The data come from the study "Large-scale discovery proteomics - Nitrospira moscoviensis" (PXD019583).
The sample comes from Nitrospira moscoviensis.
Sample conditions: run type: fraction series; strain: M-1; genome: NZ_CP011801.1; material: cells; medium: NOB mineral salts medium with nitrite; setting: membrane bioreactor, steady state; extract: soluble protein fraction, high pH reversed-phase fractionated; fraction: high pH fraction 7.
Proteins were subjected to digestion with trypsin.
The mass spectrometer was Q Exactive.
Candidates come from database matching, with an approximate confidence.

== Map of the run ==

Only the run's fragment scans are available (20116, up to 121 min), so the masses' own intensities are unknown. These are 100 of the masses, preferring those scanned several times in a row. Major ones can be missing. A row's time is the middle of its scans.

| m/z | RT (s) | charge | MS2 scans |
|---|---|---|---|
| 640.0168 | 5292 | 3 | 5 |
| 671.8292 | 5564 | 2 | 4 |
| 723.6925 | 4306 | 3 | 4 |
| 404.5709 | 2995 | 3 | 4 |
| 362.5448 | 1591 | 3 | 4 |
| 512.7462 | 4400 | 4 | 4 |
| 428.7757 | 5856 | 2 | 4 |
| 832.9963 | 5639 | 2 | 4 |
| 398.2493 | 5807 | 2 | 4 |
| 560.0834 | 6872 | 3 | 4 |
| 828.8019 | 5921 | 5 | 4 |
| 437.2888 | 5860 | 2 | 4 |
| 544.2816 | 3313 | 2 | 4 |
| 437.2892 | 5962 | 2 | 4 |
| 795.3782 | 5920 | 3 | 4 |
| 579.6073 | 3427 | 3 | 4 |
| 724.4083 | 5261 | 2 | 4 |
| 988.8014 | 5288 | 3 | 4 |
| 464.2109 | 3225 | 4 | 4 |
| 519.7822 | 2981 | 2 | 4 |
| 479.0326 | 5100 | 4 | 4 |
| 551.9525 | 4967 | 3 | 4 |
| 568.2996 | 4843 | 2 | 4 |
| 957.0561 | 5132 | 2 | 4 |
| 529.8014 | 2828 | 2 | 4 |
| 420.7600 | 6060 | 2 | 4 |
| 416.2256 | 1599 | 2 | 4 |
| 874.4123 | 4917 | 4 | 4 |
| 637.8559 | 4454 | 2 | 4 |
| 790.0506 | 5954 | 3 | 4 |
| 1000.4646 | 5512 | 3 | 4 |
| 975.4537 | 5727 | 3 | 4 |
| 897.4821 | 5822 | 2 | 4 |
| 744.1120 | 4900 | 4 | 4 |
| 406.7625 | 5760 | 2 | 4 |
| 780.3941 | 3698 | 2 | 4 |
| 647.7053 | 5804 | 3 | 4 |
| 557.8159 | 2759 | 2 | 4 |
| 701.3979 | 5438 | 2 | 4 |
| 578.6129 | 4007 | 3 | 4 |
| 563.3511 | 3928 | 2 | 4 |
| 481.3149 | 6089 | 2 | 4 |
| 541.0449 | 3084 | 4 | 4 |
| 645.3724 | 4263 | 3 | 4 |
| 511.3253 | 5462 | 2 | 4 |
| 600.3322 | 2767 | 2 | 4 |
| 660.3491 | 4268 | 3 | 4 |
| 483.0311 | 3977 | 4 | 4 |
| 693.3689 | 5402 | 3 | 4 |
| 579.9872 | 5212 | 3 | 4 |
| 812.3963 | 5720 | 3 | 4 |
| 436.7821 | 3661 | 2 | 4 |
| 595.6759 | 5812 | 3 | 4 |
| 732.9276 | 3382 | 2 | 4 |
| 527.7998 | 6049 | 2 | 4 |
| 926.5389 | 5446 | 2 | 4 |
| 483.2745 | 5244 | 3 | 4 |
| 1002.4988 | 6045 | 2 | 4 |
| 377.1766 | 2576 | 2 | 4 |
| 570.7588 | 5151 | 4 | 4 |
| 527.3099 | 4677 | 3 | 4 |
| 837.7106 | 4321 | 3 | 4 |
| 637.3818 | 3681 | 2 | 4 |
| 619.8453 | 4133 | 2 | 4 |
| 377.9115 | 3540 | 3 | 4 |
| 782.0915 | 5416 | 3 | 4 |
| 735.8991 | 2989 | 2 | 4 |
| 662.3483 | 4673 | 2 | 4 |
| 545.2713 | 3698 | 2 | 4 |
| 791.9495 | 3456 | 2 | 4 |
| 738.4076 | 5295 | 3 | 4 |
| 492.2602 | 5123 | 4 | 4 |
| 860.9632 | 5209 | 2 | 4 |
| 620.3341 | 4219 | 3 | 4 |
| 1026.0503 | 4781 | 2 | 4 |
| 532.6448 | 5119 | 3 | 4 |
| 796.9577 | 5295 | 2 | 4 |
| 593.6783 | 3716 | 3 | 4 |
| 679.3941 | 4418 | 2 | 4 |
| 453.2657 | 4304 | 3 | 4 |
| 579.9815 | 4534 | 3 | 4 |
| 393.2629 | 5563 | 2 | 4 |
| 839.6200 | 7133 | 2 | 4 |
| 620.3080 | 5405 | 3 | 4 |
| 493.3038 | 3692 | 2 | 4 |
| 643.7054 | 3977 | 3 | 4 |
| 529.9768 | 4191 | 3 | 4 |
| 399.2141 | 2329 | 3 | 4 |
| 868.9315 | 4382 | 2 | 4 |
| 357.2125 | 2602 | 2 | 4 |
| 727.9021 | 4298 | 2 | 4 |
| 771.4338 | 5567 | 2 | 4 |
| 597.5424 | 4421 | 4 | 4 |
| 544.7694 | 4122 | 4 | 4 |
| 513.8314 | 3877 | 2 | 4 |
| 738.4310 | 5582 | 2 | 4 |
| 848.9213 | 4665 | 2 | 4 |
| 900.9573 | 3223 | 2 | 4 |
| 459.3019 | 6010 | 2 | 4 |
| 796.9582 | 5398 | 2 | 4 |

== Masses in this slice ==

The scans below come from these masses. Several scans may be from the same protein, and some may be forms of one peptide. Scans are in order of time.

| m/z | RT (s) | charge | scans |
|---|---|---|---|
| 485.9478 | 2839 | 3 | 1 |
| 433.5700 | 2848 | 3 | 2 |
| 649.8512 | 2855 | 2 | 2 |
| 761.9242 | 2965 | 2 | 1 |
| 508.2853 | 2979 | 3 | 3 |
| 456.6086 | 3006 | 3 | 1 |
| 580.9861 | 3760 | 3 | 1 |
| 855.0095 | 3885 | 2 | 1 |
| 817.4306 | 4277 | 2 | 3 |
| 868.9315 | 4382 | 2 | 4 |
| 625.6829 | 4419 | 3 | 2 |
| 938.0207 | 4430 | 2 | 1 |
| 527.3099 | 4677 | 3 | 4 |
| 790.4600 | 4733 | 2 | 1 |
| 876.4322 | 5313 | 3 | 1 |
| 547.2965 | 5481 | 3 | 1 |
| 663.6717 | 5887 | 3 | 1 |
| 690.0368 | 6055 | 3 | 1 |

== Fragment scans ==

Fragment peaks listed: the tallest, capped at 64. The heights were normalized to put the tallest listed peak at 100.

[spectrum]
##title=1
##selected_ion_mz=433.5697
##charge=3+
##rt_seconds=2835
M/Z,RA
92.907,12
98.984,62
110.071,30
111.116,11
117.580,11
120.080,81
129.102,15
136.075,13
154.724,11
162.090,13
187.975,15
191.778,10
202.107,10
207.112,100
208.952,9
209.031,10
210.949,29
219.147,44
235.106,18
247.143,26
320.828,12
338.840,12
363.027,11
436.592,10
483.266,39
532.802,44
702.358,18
Fragment assignments:
| m/z | ion |
|---|---|
| 483.27 | y7(2+) |
| 532.80 | y8(2+) |
| 235.11 | b2 |
| 702.36 | y5-NH3 |
| 207.11 | a2 |
| 247.14 | internal FV |
| 120.08 | imm. F |
| 136.08 | imm. Y |
Rank 1: SFVFVYQRPR
Conf.: 60%
Other possibilities: none
Protein: Molybdopterin molybdenumtransferase (moeA, A0A0K2GGH8), if the peptide is right

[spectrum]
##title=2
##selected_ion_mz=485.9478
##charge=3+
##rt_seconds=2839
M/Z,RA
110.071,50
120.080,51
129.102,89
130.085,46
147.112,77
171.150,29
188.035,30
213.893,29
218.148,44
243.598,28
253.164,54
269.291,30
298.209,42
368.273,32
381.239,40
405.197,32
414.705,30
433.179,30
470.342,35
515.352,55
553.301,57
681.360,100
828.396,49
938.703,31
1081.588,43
Fragment assignments:
| m/z | ion |
|---|---|
| 147.11 | y1 |
| 218.15 | y2 |
| 515.35 | y5 |
| 553.30 | b5 |
| 681.36 | b7 |
| 828.40 | b8 |
| 414.71 | b8(2+) |
| 129.10 | y1-H2O |
| 130.09 | y1-NH3 |
| 253.16 | b2-NH3 |
| 298.21 | internal LAI |
Rank 1: IRPGEAGM[Oxidation]LAILAK
Conf.: 90%
Other possibilities: none
Protein: Molybdopterin molybdenumtransferase (moeA, A0A0K2GGH8)

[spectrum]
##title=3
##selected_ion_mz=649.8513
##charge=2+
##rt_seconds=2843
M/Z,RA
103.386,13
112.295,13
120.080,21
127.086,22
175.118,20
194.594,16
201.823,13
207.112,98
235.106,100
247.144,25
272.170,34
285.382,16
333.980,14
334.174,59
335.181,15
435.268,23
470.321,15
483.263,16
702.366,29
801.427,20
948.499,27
Fragment assignments:
| m/z | ion |
|---|---|
| 175.12 | y1 |
| 272.17 | y2 |
| 483.26 | y7(2+) |
| 235.11 | b2 |
| 334.17 | b3 |
| 702.37 | y5-NH3 |
| 801.43 | y6-NH3 |
| 948.50 | y7-NH3 |
| 207.11 | a2 |
| 247.14 | internal FV |
| 120.08 | imm. F |
Rank 1: SFVFVYQRPR
Conf.: 90%
Other possibilities: none
Protein: Molybdopterin molybdenumtransferase (moeA, A0A0K2GGH8)

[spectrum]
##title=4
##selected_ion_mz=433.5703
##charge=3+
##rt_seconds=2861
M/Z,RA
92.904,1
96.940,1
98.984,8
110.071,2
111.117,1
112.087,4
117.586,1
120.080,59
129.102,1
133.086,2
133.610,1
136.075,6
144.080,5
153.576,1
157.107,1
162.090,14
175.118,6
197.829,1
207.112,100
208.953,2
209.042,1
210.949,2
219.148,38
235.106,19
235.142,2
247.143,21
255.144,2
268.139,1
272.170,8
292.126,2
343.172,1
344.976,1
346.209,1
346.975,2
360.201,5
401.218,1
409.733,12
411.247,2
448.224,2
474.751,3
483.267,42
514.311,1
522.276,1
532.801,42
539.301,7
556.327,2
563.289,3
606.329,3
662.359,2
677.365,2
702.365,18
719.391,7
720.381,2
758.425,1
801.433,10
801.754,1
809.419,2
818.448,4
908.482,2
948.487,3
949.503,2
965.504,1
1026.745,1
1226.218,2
Same neutral mass as scan 3, in a different charge state and at about the same time. Recurring here: that scan's b2, y1, y2 and y7(2+).
Fragment assignments:
| m/z | ion |
|---|---|
| 175.12 | y1 |
| 272.17 | y2 |
| 556.33 | y4 |
| 719.39 | y5 |
| 360.20 | y5(2+) |
| 409.73 | y6(2+) |
| 483.27 | y7(2+) |
| 532.80 | y8(2+) |
| 606.33 | y9(2+) |
| 235.11 | b2 |
| 157.11 | y1-H2O |
| 255.14 | y2-NH3 |
| 411.25 | y3-NH3 |
| 539.30 | y4-NH3 |
| 702.37 | y5-NH3 |
| 801.43 | y6-NH3 |
| 401.22 | y6-NH3(2+) |
| 474.75 | y7-NH3(2+) |
| 207.11 | a2 |
| 219.15 | internal FV-CO |
| 247.14 | internal FV |
| 292.13 | internal YQ |
| 346.21 | internal VFV |
| 112.09 | imm. R-NH3 |
| 120.08 | imm. F |
| 136.08 | imm. Y |
Rank 1: SFVFVYQRPR
Conf.: 99%
Other possibilities: none
Protein: Molybdopterin molybdenumtransferase (moeA, A0A0K2GGH8)

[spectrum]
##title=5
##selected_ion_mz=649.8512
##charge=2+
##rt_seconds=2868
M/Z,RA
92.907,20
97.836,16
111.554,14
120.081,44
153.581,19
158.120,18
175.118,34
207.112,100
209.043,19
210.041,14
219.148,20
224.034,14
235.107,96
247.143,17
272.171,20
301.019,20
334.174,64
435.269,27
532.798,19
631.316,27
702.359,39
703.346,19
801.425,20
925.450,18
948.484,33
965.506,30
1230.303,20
The same precursor as scan 3 and at about the same time. The peaks in common include that scan's b2, b3, y1 and y2.
Fragment assignments:
| m/z | ion |
|---|---|
| 175.12 | y1 |
| 272.17 | y2 |
| 532.80 | y8(2+) |
| 235.11 | b2 |
| 334.17 | b3 |
| 702.36 | y5-NH3 |
| 801.43 | y6-NH3 |
| 207.11 | a2 |
| 219.15 | internal FV-CO |
| 247.14 | internal FV |
| 120.08 | imm. F |
Rank 1: SFVFVYQRPR
Conf.: 90%
Other possibilities: none
Protein: Molybdopterin molybdenumtransferase (moeA, A0A0K2GGH8)

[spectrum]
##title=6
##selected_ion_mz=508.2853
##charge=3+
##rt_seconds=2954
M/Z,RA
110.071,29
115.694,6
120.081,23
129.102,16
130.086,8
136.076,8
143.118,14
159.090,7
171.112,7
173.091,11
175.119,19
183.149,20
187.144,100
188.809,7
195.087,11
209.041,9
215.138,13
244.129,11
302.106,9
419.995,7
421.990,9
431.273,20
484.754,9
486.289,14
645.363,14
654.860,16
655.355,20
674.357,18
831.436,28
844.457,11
Fragment assignments:
| m/z | ion |
|---|---|
| 175.12 | y1 |
| 431.27 | y3 |
| 645.36 | y5 |
| 831.44 | y6 |
| 484.75 | y7(2+) |
| 654.86 | y11(2+) |
| 215.14 | b2 |
| 187.14 | a2 |
| 143.12 | internal IG-CO |
| 171.11 | internal IG |
| 195.09 | internal GH |
| 110.07 | imm. H |
| 159.09 | imm. W |
Rank 1: TIGLIGHWVDQKR
Conf.: 99%
Other possibilities: none
Protein: ATP citrate lyase, alpha subunit (aclA, A0A0K2G940)

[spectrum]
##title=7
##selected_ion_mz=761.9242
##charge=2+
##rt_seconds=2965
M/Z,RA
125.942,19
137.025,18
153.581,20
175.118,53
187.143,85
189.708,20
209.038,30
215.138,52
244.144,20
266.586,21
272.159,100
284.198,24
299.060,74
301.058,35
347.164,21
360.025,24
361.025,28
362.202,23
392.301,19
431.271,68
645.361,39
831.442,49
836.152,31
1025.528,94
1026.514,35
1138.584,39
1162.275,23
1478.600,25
The same neutral mass as scan 6, at another charge and at about the same time. Shared peaks include scan 6's b2, y1, y3, y5 and y6.
Fragment assignments:
| m/z | ion |
|---|---|
| 175.12 | y1 |
| 431.27 | y3 |
| 645.36 | y5 |
| 831.44 | y6 |
| 1025.53 | y8 |
| 215.14 | b2 |
| 272.16 | b3 |
| 187.14 | a2 |
| 284.20 | internal IGL |
Rank 1: TIGLIGHWVDQKR
Conf.: 99%
Other possibilities: none
Protein: ATP citrate lyase, alpha subunit (aclA, A0A0K2G940)

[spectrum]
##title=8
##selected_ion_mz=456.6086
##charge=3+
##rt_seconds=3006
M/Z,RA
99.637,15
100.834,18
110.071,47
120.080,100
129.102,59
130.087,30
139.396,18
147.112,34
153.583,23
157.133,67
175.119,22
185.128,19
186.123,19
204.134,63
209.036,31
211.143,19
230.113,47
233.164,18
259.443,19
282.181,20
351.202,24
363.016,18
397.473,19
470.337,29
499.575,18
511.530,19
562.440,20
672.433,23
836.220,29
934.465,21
Fragment assignments:
| m/z | ion |
|---|---|
| 147.11 | y1 |
| 204.13 | y2 |
| 351.20 | y3 |
| 185.13 | b2 |
| 129.10 | y1-H2O |
| 130.09 | y1-NH3 |
| 186.12 | y2-H2O |
| 157.13 | a2 |
| 282.18 | internal PLA |
| 120.08 | imm. F |
Rank 1: LAIRPGQPLAFGK
Conf.: 90%
Other possibilities: none
Protein: Molybdopterin molybdenumtransferase (moeA, A0A0K2GGH8)

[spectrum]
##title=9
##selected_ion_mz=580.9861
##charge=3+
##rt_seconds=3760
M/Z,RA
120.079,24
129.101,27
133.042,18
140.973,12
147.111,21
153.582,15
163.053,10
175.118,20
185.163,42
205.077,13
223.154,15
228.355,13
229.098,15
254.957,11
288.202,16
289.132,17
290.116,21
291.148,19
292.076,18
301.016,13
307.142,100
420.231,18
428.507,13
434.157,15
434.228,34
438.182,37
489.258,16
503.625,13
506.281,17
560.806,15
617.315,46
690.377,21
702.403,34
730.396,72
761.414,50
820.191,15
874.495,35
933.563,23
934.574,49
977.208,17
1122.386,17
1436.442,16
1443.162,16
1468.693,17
Fragment assignments:
| m/z | ion |
|---|---|
| 288.20 | y2 |
| 690.38 | y6 |
| 761.41 | y7 |
| 874.50 | y8 |
| 506.28 | y9(2+) |
| 489.26 | b4 |
| 617.32 | b5 |
| 730.40 | b6 |
| 434.23 | b7(2+) |
| 560.81 | b10-H2O(2+) |
| 702.40 | a6 |
| 120.08 | imm. F |
Rank 1: RGQFQLHLASLSDRI
Conf.: 99%
Other possibilities: none
Protein: Putative Nudix hydrolase, MutT family (NITMOv2_2319, A0A0K2GCZ2)

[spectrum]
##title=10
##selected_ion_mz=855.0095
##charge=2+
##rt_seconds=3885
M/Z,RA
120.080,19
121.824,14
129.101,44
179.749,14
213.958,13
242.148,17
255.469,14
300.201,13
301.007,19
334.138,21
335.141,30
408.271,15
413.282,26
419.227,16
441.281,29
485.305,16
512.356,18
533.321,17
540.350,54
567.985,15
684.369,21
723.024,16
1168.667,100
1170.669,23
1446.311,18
Fragment assignments:
| m/z | ion |
|---|---|
| 485.31 | y5 |
| 1168.67 | y12 |
| 441.28 | b5 |
| 540.35 | b6 |
| 129.10 | y1-H2O |
| 512.36 | a6 |
| 242.15 | internal GAI |
| 120.08 | imm. F |
Rank 1: KAGAIVPPTFGALGPAIK at M+1
Conf.: 60%
Other possibilities: none
Protein: ATP citrate lyase, alpha subunit (aclA, A0A0K2G940), if the peptide is right

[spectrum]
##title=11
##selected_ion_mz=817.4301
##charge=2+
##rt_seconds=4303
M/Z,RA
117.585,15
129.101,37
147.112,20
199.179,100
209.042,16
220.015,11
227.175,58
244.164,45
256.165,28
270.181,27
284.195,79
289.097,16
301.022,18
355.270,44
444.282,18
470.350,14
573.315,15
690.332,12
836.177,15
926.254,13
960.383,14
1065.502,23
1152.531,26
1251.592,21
Fragment assignments:
| m/z | ion |
|---|---|
| 147.11 | y1 |
| 244.16 | y2 |
| 444.28 | y4 |
| 573.32 | y5 |
| 1065.50 | y9 |
| 1152.53 | y10 |
| 1251.59 | y11 |
| 227.18 | b2 |
| 284.20 | b3 |
| 129.10 | y1-H2O |
| 199.18 | a2 |
| 256.17 | internal GVV |
| 270.18 | internal IGV |
| 289.10 | internal C[Carbamidomethyl]Q |
Rank 1: LIGVVSGFC[Carbamidomethyl]QESLPK
Conf.: 99%
Other possibilities: none
Protein: ATP citrate lyase, alpha subunit (aclA, A0A0K2G940)

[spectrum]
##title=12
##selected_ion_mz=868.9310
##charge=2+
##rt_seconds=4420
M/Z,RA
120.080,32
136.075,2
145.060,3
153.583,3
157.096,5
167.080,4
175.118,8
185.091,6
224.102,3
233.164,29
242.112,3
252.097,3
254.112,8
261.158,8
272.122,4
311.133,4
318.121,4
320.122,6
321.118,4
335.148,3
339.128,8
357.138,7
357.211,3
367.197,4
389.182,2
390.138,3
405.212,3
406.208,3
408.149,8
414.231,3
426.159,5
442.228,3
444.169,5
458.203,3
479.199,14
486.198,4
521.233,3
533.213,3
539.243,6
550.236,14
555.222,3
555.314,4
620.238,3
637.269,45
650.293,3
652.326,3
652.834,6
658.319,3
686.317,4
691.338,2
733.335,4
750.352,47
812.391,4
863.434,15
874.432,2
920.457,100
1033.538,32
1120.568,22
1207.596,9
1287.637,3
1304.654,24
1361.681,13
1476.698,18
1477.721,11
Fragment assignments:
| m/z | ion |
|---|---|
| 175.12 | y1 |
| 335.15 | y2 |
| 479.20 | y4 |
| 550.24 | y5 |
| 637.27 | y6 |
| 750.35 | y7 |
| 863.43 | y8 |
| 920.46 | y9 |
| 1033.54 | y10 |
| 1120.57 | y11 |
| 1207.60 | y12 |
| 1304.65 | y13 |
| 652.83 | y13(2+) |
| 1361.68 | y14 |
| 1476.70 | y15 |
| 812.39 | y16(2+) |
| 261.16 | b2 |
| 874.43 | b9 |
| 318.12 | y2-NH3 |
| 533.21 | y5-NH3 |
| 620.24 | y6-NH3 |
| 1287.64 | y13-NH3 |
| 686.32 | b7-H2O |
| 233.16 | a2 |
| 145.06 | internal GS |
| 157.10 | internal PS-CO |
| 167.08 | internal PS-H2O |
| 185.09 | internal PS |
| 224.10 | internal GPS-H2O |
| 242.11 | internal GPS |
| 254.11 | internal PSS-H2O |
| 272.12 | internal PSS |
| 320.12 | internal FN[Deamidated]G |
| 357.14 | internal N[Deamidated]GPS |
| 442.23 | internal PSSIG |
| 120.08 | imm. F |
Rank 1: IFN[Deamidated]GPSSIGIISAGSC[Carbamidomethyl]R
Conf.: 99%
Other possibilities: none
Protein: ATP citrate lyase, alpha subunit (aclA, A0A0K2G940)

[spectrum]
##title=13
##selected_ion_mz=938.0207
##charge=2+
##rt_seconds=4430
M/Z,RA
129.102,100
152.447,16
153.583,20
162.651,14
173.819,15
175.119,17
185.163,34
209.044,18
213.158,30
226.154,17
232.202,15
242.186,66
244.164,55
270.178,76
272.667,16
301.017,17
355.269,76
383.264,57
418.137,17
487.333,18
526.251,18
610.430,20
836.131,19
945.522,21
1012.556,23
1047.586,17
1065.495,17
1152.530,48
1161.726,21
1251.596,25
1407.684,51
Against scan 11, this peptide measures about 241.18 Da heavier. The peaks in common include that scan's y2, y9, y10 and y11.
Fragment assignments:
| m/z | ion |
|---|---|
| 244.16 | y2 |
| 1065.50 | y9 |
| 1152.53 | y10 |
| 1251.60 | y11 |
| 1407.68 | y13 |
| 242.19 | b2 |
| 355.27 | b3 |
| 129.10 | y1-H2O |
| 226.15 | y2-H2O |
| 270.18 | internal IGV |
| 383.26 | internal LIGV |
| 418.14 | internal C[Carbamidomethyl]QE |
Rank 1: IKLIGVVSGFC[Carbamidomethyl]QESLPK
Conf.: 90%
Other possibilities: none
Protein: ATP citrate lyase, alpha subunit (aclA, A0A0K2G940)

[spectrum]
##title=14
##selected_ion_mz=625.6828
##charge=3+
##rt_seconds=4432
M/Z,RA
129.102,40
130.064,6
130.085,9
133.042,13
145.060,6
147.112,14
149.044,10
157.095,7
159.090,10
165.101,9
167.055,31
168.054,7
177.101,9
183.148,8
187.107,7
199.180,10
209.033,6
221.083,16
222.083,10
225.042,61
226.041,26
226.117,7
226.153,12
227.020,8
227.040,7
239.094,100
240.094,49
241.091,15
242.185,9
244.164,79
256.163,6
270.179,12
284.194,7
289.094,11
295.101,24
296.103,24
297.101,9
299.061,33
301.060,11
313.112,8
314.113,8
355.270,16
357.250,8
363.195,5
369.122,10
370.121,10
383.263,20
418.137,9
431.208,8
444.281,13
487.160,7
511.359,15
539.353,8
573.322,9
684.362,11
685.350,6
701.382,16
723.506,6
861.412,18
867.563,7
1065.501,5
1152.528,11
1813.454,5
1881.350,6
Same neutral mass as scan 13, at another charge and at about the same time. Recurring here: that scan's b2, b3, y2, y9 and y10.
Fragment assignments:
| m/z | ion |
|---|---|
| 147.11 | y1 |
| 244.16 | y2 |
| 357.25 | y3 |
| 444.28 | y4 |
| 573.32 | y5 |
| 701.38 | y6 |
| 861.41 | y7 |
| 431.21 | y7(2+) |
| 1065.50 | y9 |
| 1152.53 | y10 |
| 242.19 | b2 |
| 355.27 | b3 |
| 723.51 | b7 |
| 867.56 | b9 |
| 129.10 | y1-H2O |
| 130.09 | y1-NH3 |
| 226.15 | y2-H2O |
| 684.36 | y6-NH3 |
| 256.16 | internal GVV |
| 270.18 | internal IGV |
| 284.19 | internal LIG |
| 383.26 | internal LIGV |
| 418.14 | internal C[Carbamidomethyl]QE |
| 133.04 | imm. C(cam) |
Rank 1: IKLIGVVSGFC[Carbamidomethyl]QESLPK
Conf.: 99%
Other possibilities: none
Protein: ATP citrate lyase, alpha subunit (aclA, A0A0K2G940)

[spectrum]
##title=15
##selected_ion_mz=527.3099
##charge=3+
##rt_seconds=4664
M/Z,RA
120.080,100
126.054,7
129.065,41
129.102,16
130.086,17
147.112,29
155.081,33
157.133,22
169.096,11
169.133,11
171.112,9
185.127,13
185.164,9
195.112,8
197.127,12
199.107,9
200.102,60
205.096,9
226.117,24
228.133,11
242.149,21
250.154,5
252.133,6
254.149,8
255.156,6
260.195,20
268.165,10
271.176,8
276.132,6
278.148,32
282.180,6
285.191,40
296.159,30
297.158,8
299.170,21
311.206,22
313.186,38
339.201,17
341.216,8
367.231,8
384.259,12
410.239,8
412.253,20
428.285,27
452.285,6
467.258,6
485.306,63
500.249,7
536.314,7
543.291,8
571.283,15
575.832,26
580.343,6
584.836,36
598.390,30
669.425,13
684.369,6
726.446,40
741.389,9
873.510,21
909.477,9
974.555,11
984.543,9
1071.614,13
Fragment assignments:
| m/z | ion |
|---|---|
| 147.11 | y1 |
| 260.20 | y2 |
| 428.29 | y4 |
| 485.31 | y5 |
| 598.39 | y6 |
| 669.43 | y7 |
| 726.45 | y8 |
| 873.51 | y9 |
| 974.56 | y10 |
| 1071.61 | y11 |
| 536.31 | y11(2+) |
| 584.84 | y12(2+) |
| 129.07 | b2 |
| 200.10 | b3 |
| 313.19 | b4 |
| 412.25 | b5 |
| 129.10 | y1-H2O |
| 130.09 | y1-NH3 |
| 575.83 | y12-H2O(2+) |
| 285.19 | a4 |
| 384.26 | a5 |
| 155.08 | internal GP |
| 157.13 | internal AI-CO |
| 169.10 | internal PA |
| 169.13 | internal VP-CO |
| 171.11 | internal LG |
| 185.13 | internal AI |
| 195.11 | internal PP |
| 197.13 | internal VP |
| 199.11 | internal PT |
| 205.10 | internal FG |
| 226.12 | internal GPA |
| 242.15 | internal GAI |
| 268.17 | internal LGP |
| 276.13 | internal FGA |
| 278.15 | internal PPT-H2O |
| 282.18 | internal PAI |
| 296.16 | internal PPT |
| 299.17 | internal GALG |
| 339.20 | internal ALGP |
| 341.22 | internal GAIV |
| 500.25 | internal PPTFG |
| 571.28 | internal PPTFGA |
| 120.08 | imm. F |
Rank 1: AGAIVPPTFGALGPAIK
Conf.: 99%
Other possibilities: none
Protein: ATP citrate lyase, alpha subunit (aclA, A0A0K2G940)

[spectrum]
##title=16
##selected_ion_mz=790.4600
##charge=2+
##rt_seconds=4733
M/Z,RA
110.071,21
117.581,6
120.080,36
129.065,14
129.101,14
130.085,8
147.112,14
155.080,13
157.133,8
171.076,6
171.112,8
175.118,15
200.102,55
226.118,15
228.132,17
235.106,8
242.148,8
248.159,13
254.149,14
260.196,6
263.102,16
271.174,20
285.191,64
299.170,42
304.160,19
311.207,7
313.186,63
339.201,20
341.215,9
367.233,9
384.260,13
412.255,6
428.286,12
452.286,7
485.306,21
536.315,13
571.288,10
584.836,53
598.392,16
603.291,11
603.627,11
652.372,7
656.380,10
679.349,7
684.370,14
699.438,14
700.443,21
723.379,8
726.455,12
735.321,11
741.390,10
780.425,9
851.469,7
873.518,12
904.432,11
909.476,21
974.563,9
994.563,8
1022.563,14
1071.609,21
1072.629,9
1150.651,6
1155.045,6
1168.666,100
Same neutral mass as scan 15, at another charge. The peaks in common include that scan's y5, y6, y8, y9, y10, y11, y11(2+) and y12(2+).
Fragment assignments:
| m/z | ion |
|---|---|
| 147.11 | y1 |
| 260.20 | y2 |
| 428.29 | y4 |
| 485.31 | y5 |
| 598.39 | y6 |
| 726.46 | y8 |
| 873.52 | y9 |
| 974.56 | y10 |
| 1071.61 | y11 |
| 536.32 | y11(2+) |
| 1168.67 | y12 |
| 584.84 | y12(2+) |
| 129.07 | b2 |
| 200.10 | b3 |
| 313.19 | b4 |
| 412.26 | b5 |
| 129.10 | y1-H2O |
| 130.09 | y1-NH3 |
| 1150.65 | y12-H2O |
| 285.19 | a4 |
| 384.26 | a5 |
| 155.08 | internal GP |
| 171.11 | internal LG |
| 226.12 | internal GPA |
| 242.15 | internal GAI |
| 299.17 | internal GALG |
| 339.20 | internal ALGP |
| 341.22 | internal GAIV |
| 571.29 | internal PPTFGA |
| 120.08 | imm. F |
Rank 1: AGAIVPPTFGALGPAIK
Conf.: 99%
Other possibilities: none
Protein: ATP citrate lyase, alpha subunit (aclA, A0A0K2G940)

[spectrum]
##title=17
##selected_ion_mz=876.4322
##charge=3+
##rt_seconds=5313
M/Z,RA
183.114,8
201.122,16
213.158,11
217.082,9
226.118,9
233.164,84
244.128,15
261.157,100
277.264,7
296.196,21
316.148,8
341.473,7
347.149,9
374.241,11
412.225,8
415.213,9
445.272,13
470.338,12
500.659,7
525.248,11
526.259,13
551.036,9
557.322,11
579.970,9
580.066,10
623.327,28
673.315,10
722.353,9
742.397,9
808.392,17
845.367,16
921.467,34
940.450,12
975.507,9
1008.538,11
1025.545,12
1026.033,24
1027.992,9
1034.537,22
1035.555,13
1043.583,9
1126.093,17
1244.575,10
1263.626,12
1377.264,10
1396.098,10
Fragment assignments:
| m/z | ion |
|---|---|
| 673.32 | y5 |
| 845.37 | y7 |
| 201.12 | b2 |
| 808.39 | b8 |
| 921.47 | b9 |
| 183.11 | b2-H2O |
Rank 1: ISHGLNADILVLSGGVSM[Oxidation]GDYDFTK at M+2
Conf.: 60%
Other possibilities: none
Protein: Molybdopterin molybdenumtransferase (moeA, A0A0K2GGH8), if the peptide is right

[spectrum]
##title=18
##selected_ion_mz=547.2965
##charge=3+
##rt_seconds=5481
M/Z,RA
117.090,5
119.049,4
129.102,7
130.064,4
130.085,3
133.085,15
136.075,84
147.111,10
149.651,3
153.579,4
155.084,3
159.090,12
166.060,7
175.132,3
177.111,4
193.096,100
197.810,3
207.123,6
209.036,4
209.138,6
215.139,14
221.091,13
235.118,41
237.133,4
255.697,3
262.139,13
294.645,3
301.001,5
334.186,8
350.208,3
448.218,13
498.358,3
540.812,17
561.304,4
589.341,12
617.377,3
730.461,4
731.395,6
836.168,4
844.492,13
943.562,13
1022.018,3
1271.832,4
Fragment assignments:
| m/z | ion |
|---|---|
| 147.11 | y1 |
| 262.14 | y2 |
| 448.22 | y3 |
| 561.30 | y4 |
| 731.40 | y6 |
| 844.49 | y7 |
| 943.56 | y8 |
| 540.81 | y9(2+) |
| 589.34 | y10(2+) |
| 221.09 | b2 |
| 129.10 | y1-H2O |
| 130.09 | y1-NH3 |
| 193.10 | a2 |
| 207.12 | internal PH-CO |
| 209.14 | internal HV-CO |
| 235.12 | internal PH |
| 237.13 | internal HV |
| 334.19 | internal PHV |
| 617.38 | internal PHVIGL |
| 136.08 | imm. Y |
| 159.09 | imm. W |
Rank 1: GYEIPHVIGLLWDK
Conf.: 99%
Other possibilities: none
Protein: ATP citrate lyase, alpha subunit (aclA, A0A0K2G940)

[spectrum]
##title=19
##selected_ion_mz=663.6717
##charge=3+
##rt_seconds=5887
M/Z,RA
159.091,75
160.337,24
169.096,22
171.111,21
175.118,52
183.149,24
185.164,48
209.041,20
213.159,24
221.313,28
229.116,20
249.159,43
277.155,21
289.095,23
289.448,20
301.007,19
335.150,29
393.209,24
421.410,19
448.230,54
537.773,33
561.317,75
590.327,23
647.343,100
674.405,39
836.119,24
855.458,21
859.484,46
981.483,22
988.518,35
Fragment assignments:
| m/z | ion |
|---|---|
| 175.12 | y1 |
| 335.15 | y2 |
| 448.23 | y3 |
| 561.32 | y4 |
| 674.41 | y5 |
| 859.48 | y7 |
| 988.52 | y8 |
| 213.16 | b2 |
| 185.16 | a2 |
| 171.11 | internal VA |
| 289.10 | internal AGC[Carbamidomethyl] |
| 159.09 | imm. W |
Rank 1: IVAGC[Carbamidomethyl]IAEWEGQILLC[Carbamidomethyl]R at M+1
Conf.: 99%
Other possibilities: none
Protein: Putative Nudix hydrolase, MutT family (NITMOv2_2319, A0A0K2GCZ2)

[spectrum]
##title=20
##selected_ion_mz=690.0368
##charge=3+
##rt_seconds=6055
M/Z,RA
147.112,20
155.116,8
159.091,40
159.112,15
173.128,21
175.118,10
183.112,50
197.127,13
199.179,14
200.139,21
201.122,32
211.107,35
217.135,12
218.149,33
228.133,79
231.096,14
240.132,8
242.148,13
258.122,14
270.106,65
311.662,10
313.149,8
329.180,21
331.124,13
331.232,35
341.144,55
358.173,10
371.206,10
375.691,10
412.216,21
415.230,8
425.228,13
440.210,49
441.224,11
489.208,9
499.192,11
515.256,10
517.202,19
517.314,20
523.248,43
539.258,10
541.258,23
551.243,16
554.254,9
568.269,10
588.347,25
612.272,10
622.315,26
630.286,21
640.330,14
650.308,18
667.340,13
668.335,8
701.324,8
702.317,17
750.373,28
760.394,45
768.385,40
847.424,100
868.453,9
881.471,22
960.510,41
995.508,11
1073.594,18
Fragment assignments:
| m/z | ion |
|---|---|
| 147.11 | y1 |
| 218.15 | y2 |
| 331.23 | y3 |
| 517.31 | y4 |
| 588.35 | y5 |
| 760.39 | y7 |
| 847.42 | y8 |
| 960.51 | y9 |
| 1073.59 | y10 |
| 228.13 | b2 |
| 568.27 | b6 |
| 667.34 | b7 |
| 768.39 | b8 |
| 995.51 | b10 |
| 201.12 | y2-NH3 |
| 211.11 | b2-NH3 |
| 551.24 | b6-NH3 |
| 650.31 | b7-NH3 |
| 750.37 | b8-H2O |
| 200.14 | a2 |
| 242.15 | internal QL |
| 258.12 | internal AW |
| 270.11 | internal PGD |
| 329.18 | internal TVQ |
| 331.12 | internal SGDA |
| 341.14 | internal PGDA |
| 371.21 | internal AWL |
| 440.21 | internal PGDAV |
| 541.26 | internal PGDAVT |
| 159.09 | imm. W |
Rank 1: LNPGDAVTVQLLSGDAWLAK
Conf.: 99%
Other possibilities: none
Protein: Molybdopterin molybdenumtransferase (moeA, A0A0K2GGH8)

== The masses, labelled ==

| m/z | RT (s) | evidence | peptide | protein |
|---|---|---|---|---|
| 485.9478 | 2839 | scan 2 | IRPGEAGM[Oxidation]LAILAK | moeA |
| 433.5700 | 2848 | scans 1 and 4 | SFVFVYQRPR | moeA |
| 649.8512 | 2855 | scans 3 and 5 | SFVFVYQRPR | moeA |
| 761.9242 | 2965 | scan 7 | TIGLIGHWVDQKR | aclA |
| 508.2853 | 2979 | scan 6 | TIGLIGHWVDQKR | aclA |
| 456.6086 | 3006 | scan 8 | LAIRPGQPLAFGK | moeA |
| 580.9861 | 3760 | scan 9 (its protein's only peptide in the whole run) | RGQFQLHLASLSDRI | Putative Nudix hydrolase, MutT family (A0A0K2GCZ2) (rests on one peptide) |
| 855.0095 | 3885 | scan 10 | KAGAIVPPTFGALGPAIK at M+1 (uncertain) | aclA, if the peptide is right |
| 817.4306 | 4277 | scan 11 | LIGVVSGFC[Carbamidomethyl]QESLPK | aclA |
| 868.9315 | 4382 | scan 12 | IFN[Deamidated]GPSSIGIISAGSC[Carbamidomethyl]R | aclA |
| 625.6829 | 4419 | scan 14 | IKLIGVVSGFC[Carbamidomethyl]QESLPK | aclA |
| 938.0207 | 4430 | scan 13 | IKLIGVVSGFC[Carbamidomethyl]QESLPK | aclA |
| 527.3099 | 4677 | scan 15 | AGAIVPPTFGALGPAIK | aclA |
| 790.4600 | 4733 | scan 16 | AGAIVPPTFGALGPAIK | aclA |
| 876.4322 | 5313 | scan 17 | ISHGLNADILVLSGGVSM[Oxidation]GDYDFTK at M+2 (uncertain) | moeA, if the peptide is right |
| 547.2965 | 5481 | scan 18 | GYEIPHVIGLLWDK | aclA |
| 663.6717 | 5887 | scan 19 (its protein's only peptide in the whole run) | IVAGC[Carbamidomethyl]IAEWEGQILLC[Carbamidomethyl]R at M+1 | Putative Nudix hydrolase, MutT family (A0A0K2GCZ2) (rests on one peptide) |
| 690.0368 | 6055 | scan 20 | LNPGDAVTVQLLSGDAWLAK | moeA |

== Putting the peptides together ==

- Scans 2, 3, 4, 5, 8 and 20: 4 peptides of Molybdopterin molybdenumtransferase (moeA, A0A0K2GGH8). These scans cover residues 164-187, 284-296 and 399-418 of its 432 residues. Scans 1 and 17 may belong here too.
- Scans 6, 7, 11, 12, 13, 14, 15, 16 and 18: 6 peptides of ATP citrate lyase, alpha subunit (aclA, A0A0K2G940). These scans cover residues 132-148, 251-267, 296-312, 381-394 and 567-579 of its 606 residues. Scan 10 may belong here too.
- Scans 9 and 19: 2 peptides of Putative Nudix hydrolase, MutT family (NITMOv2_2319, A0A0K2GCZ2). These scans cover residues 39-55 and 164-178 of its 178 residues.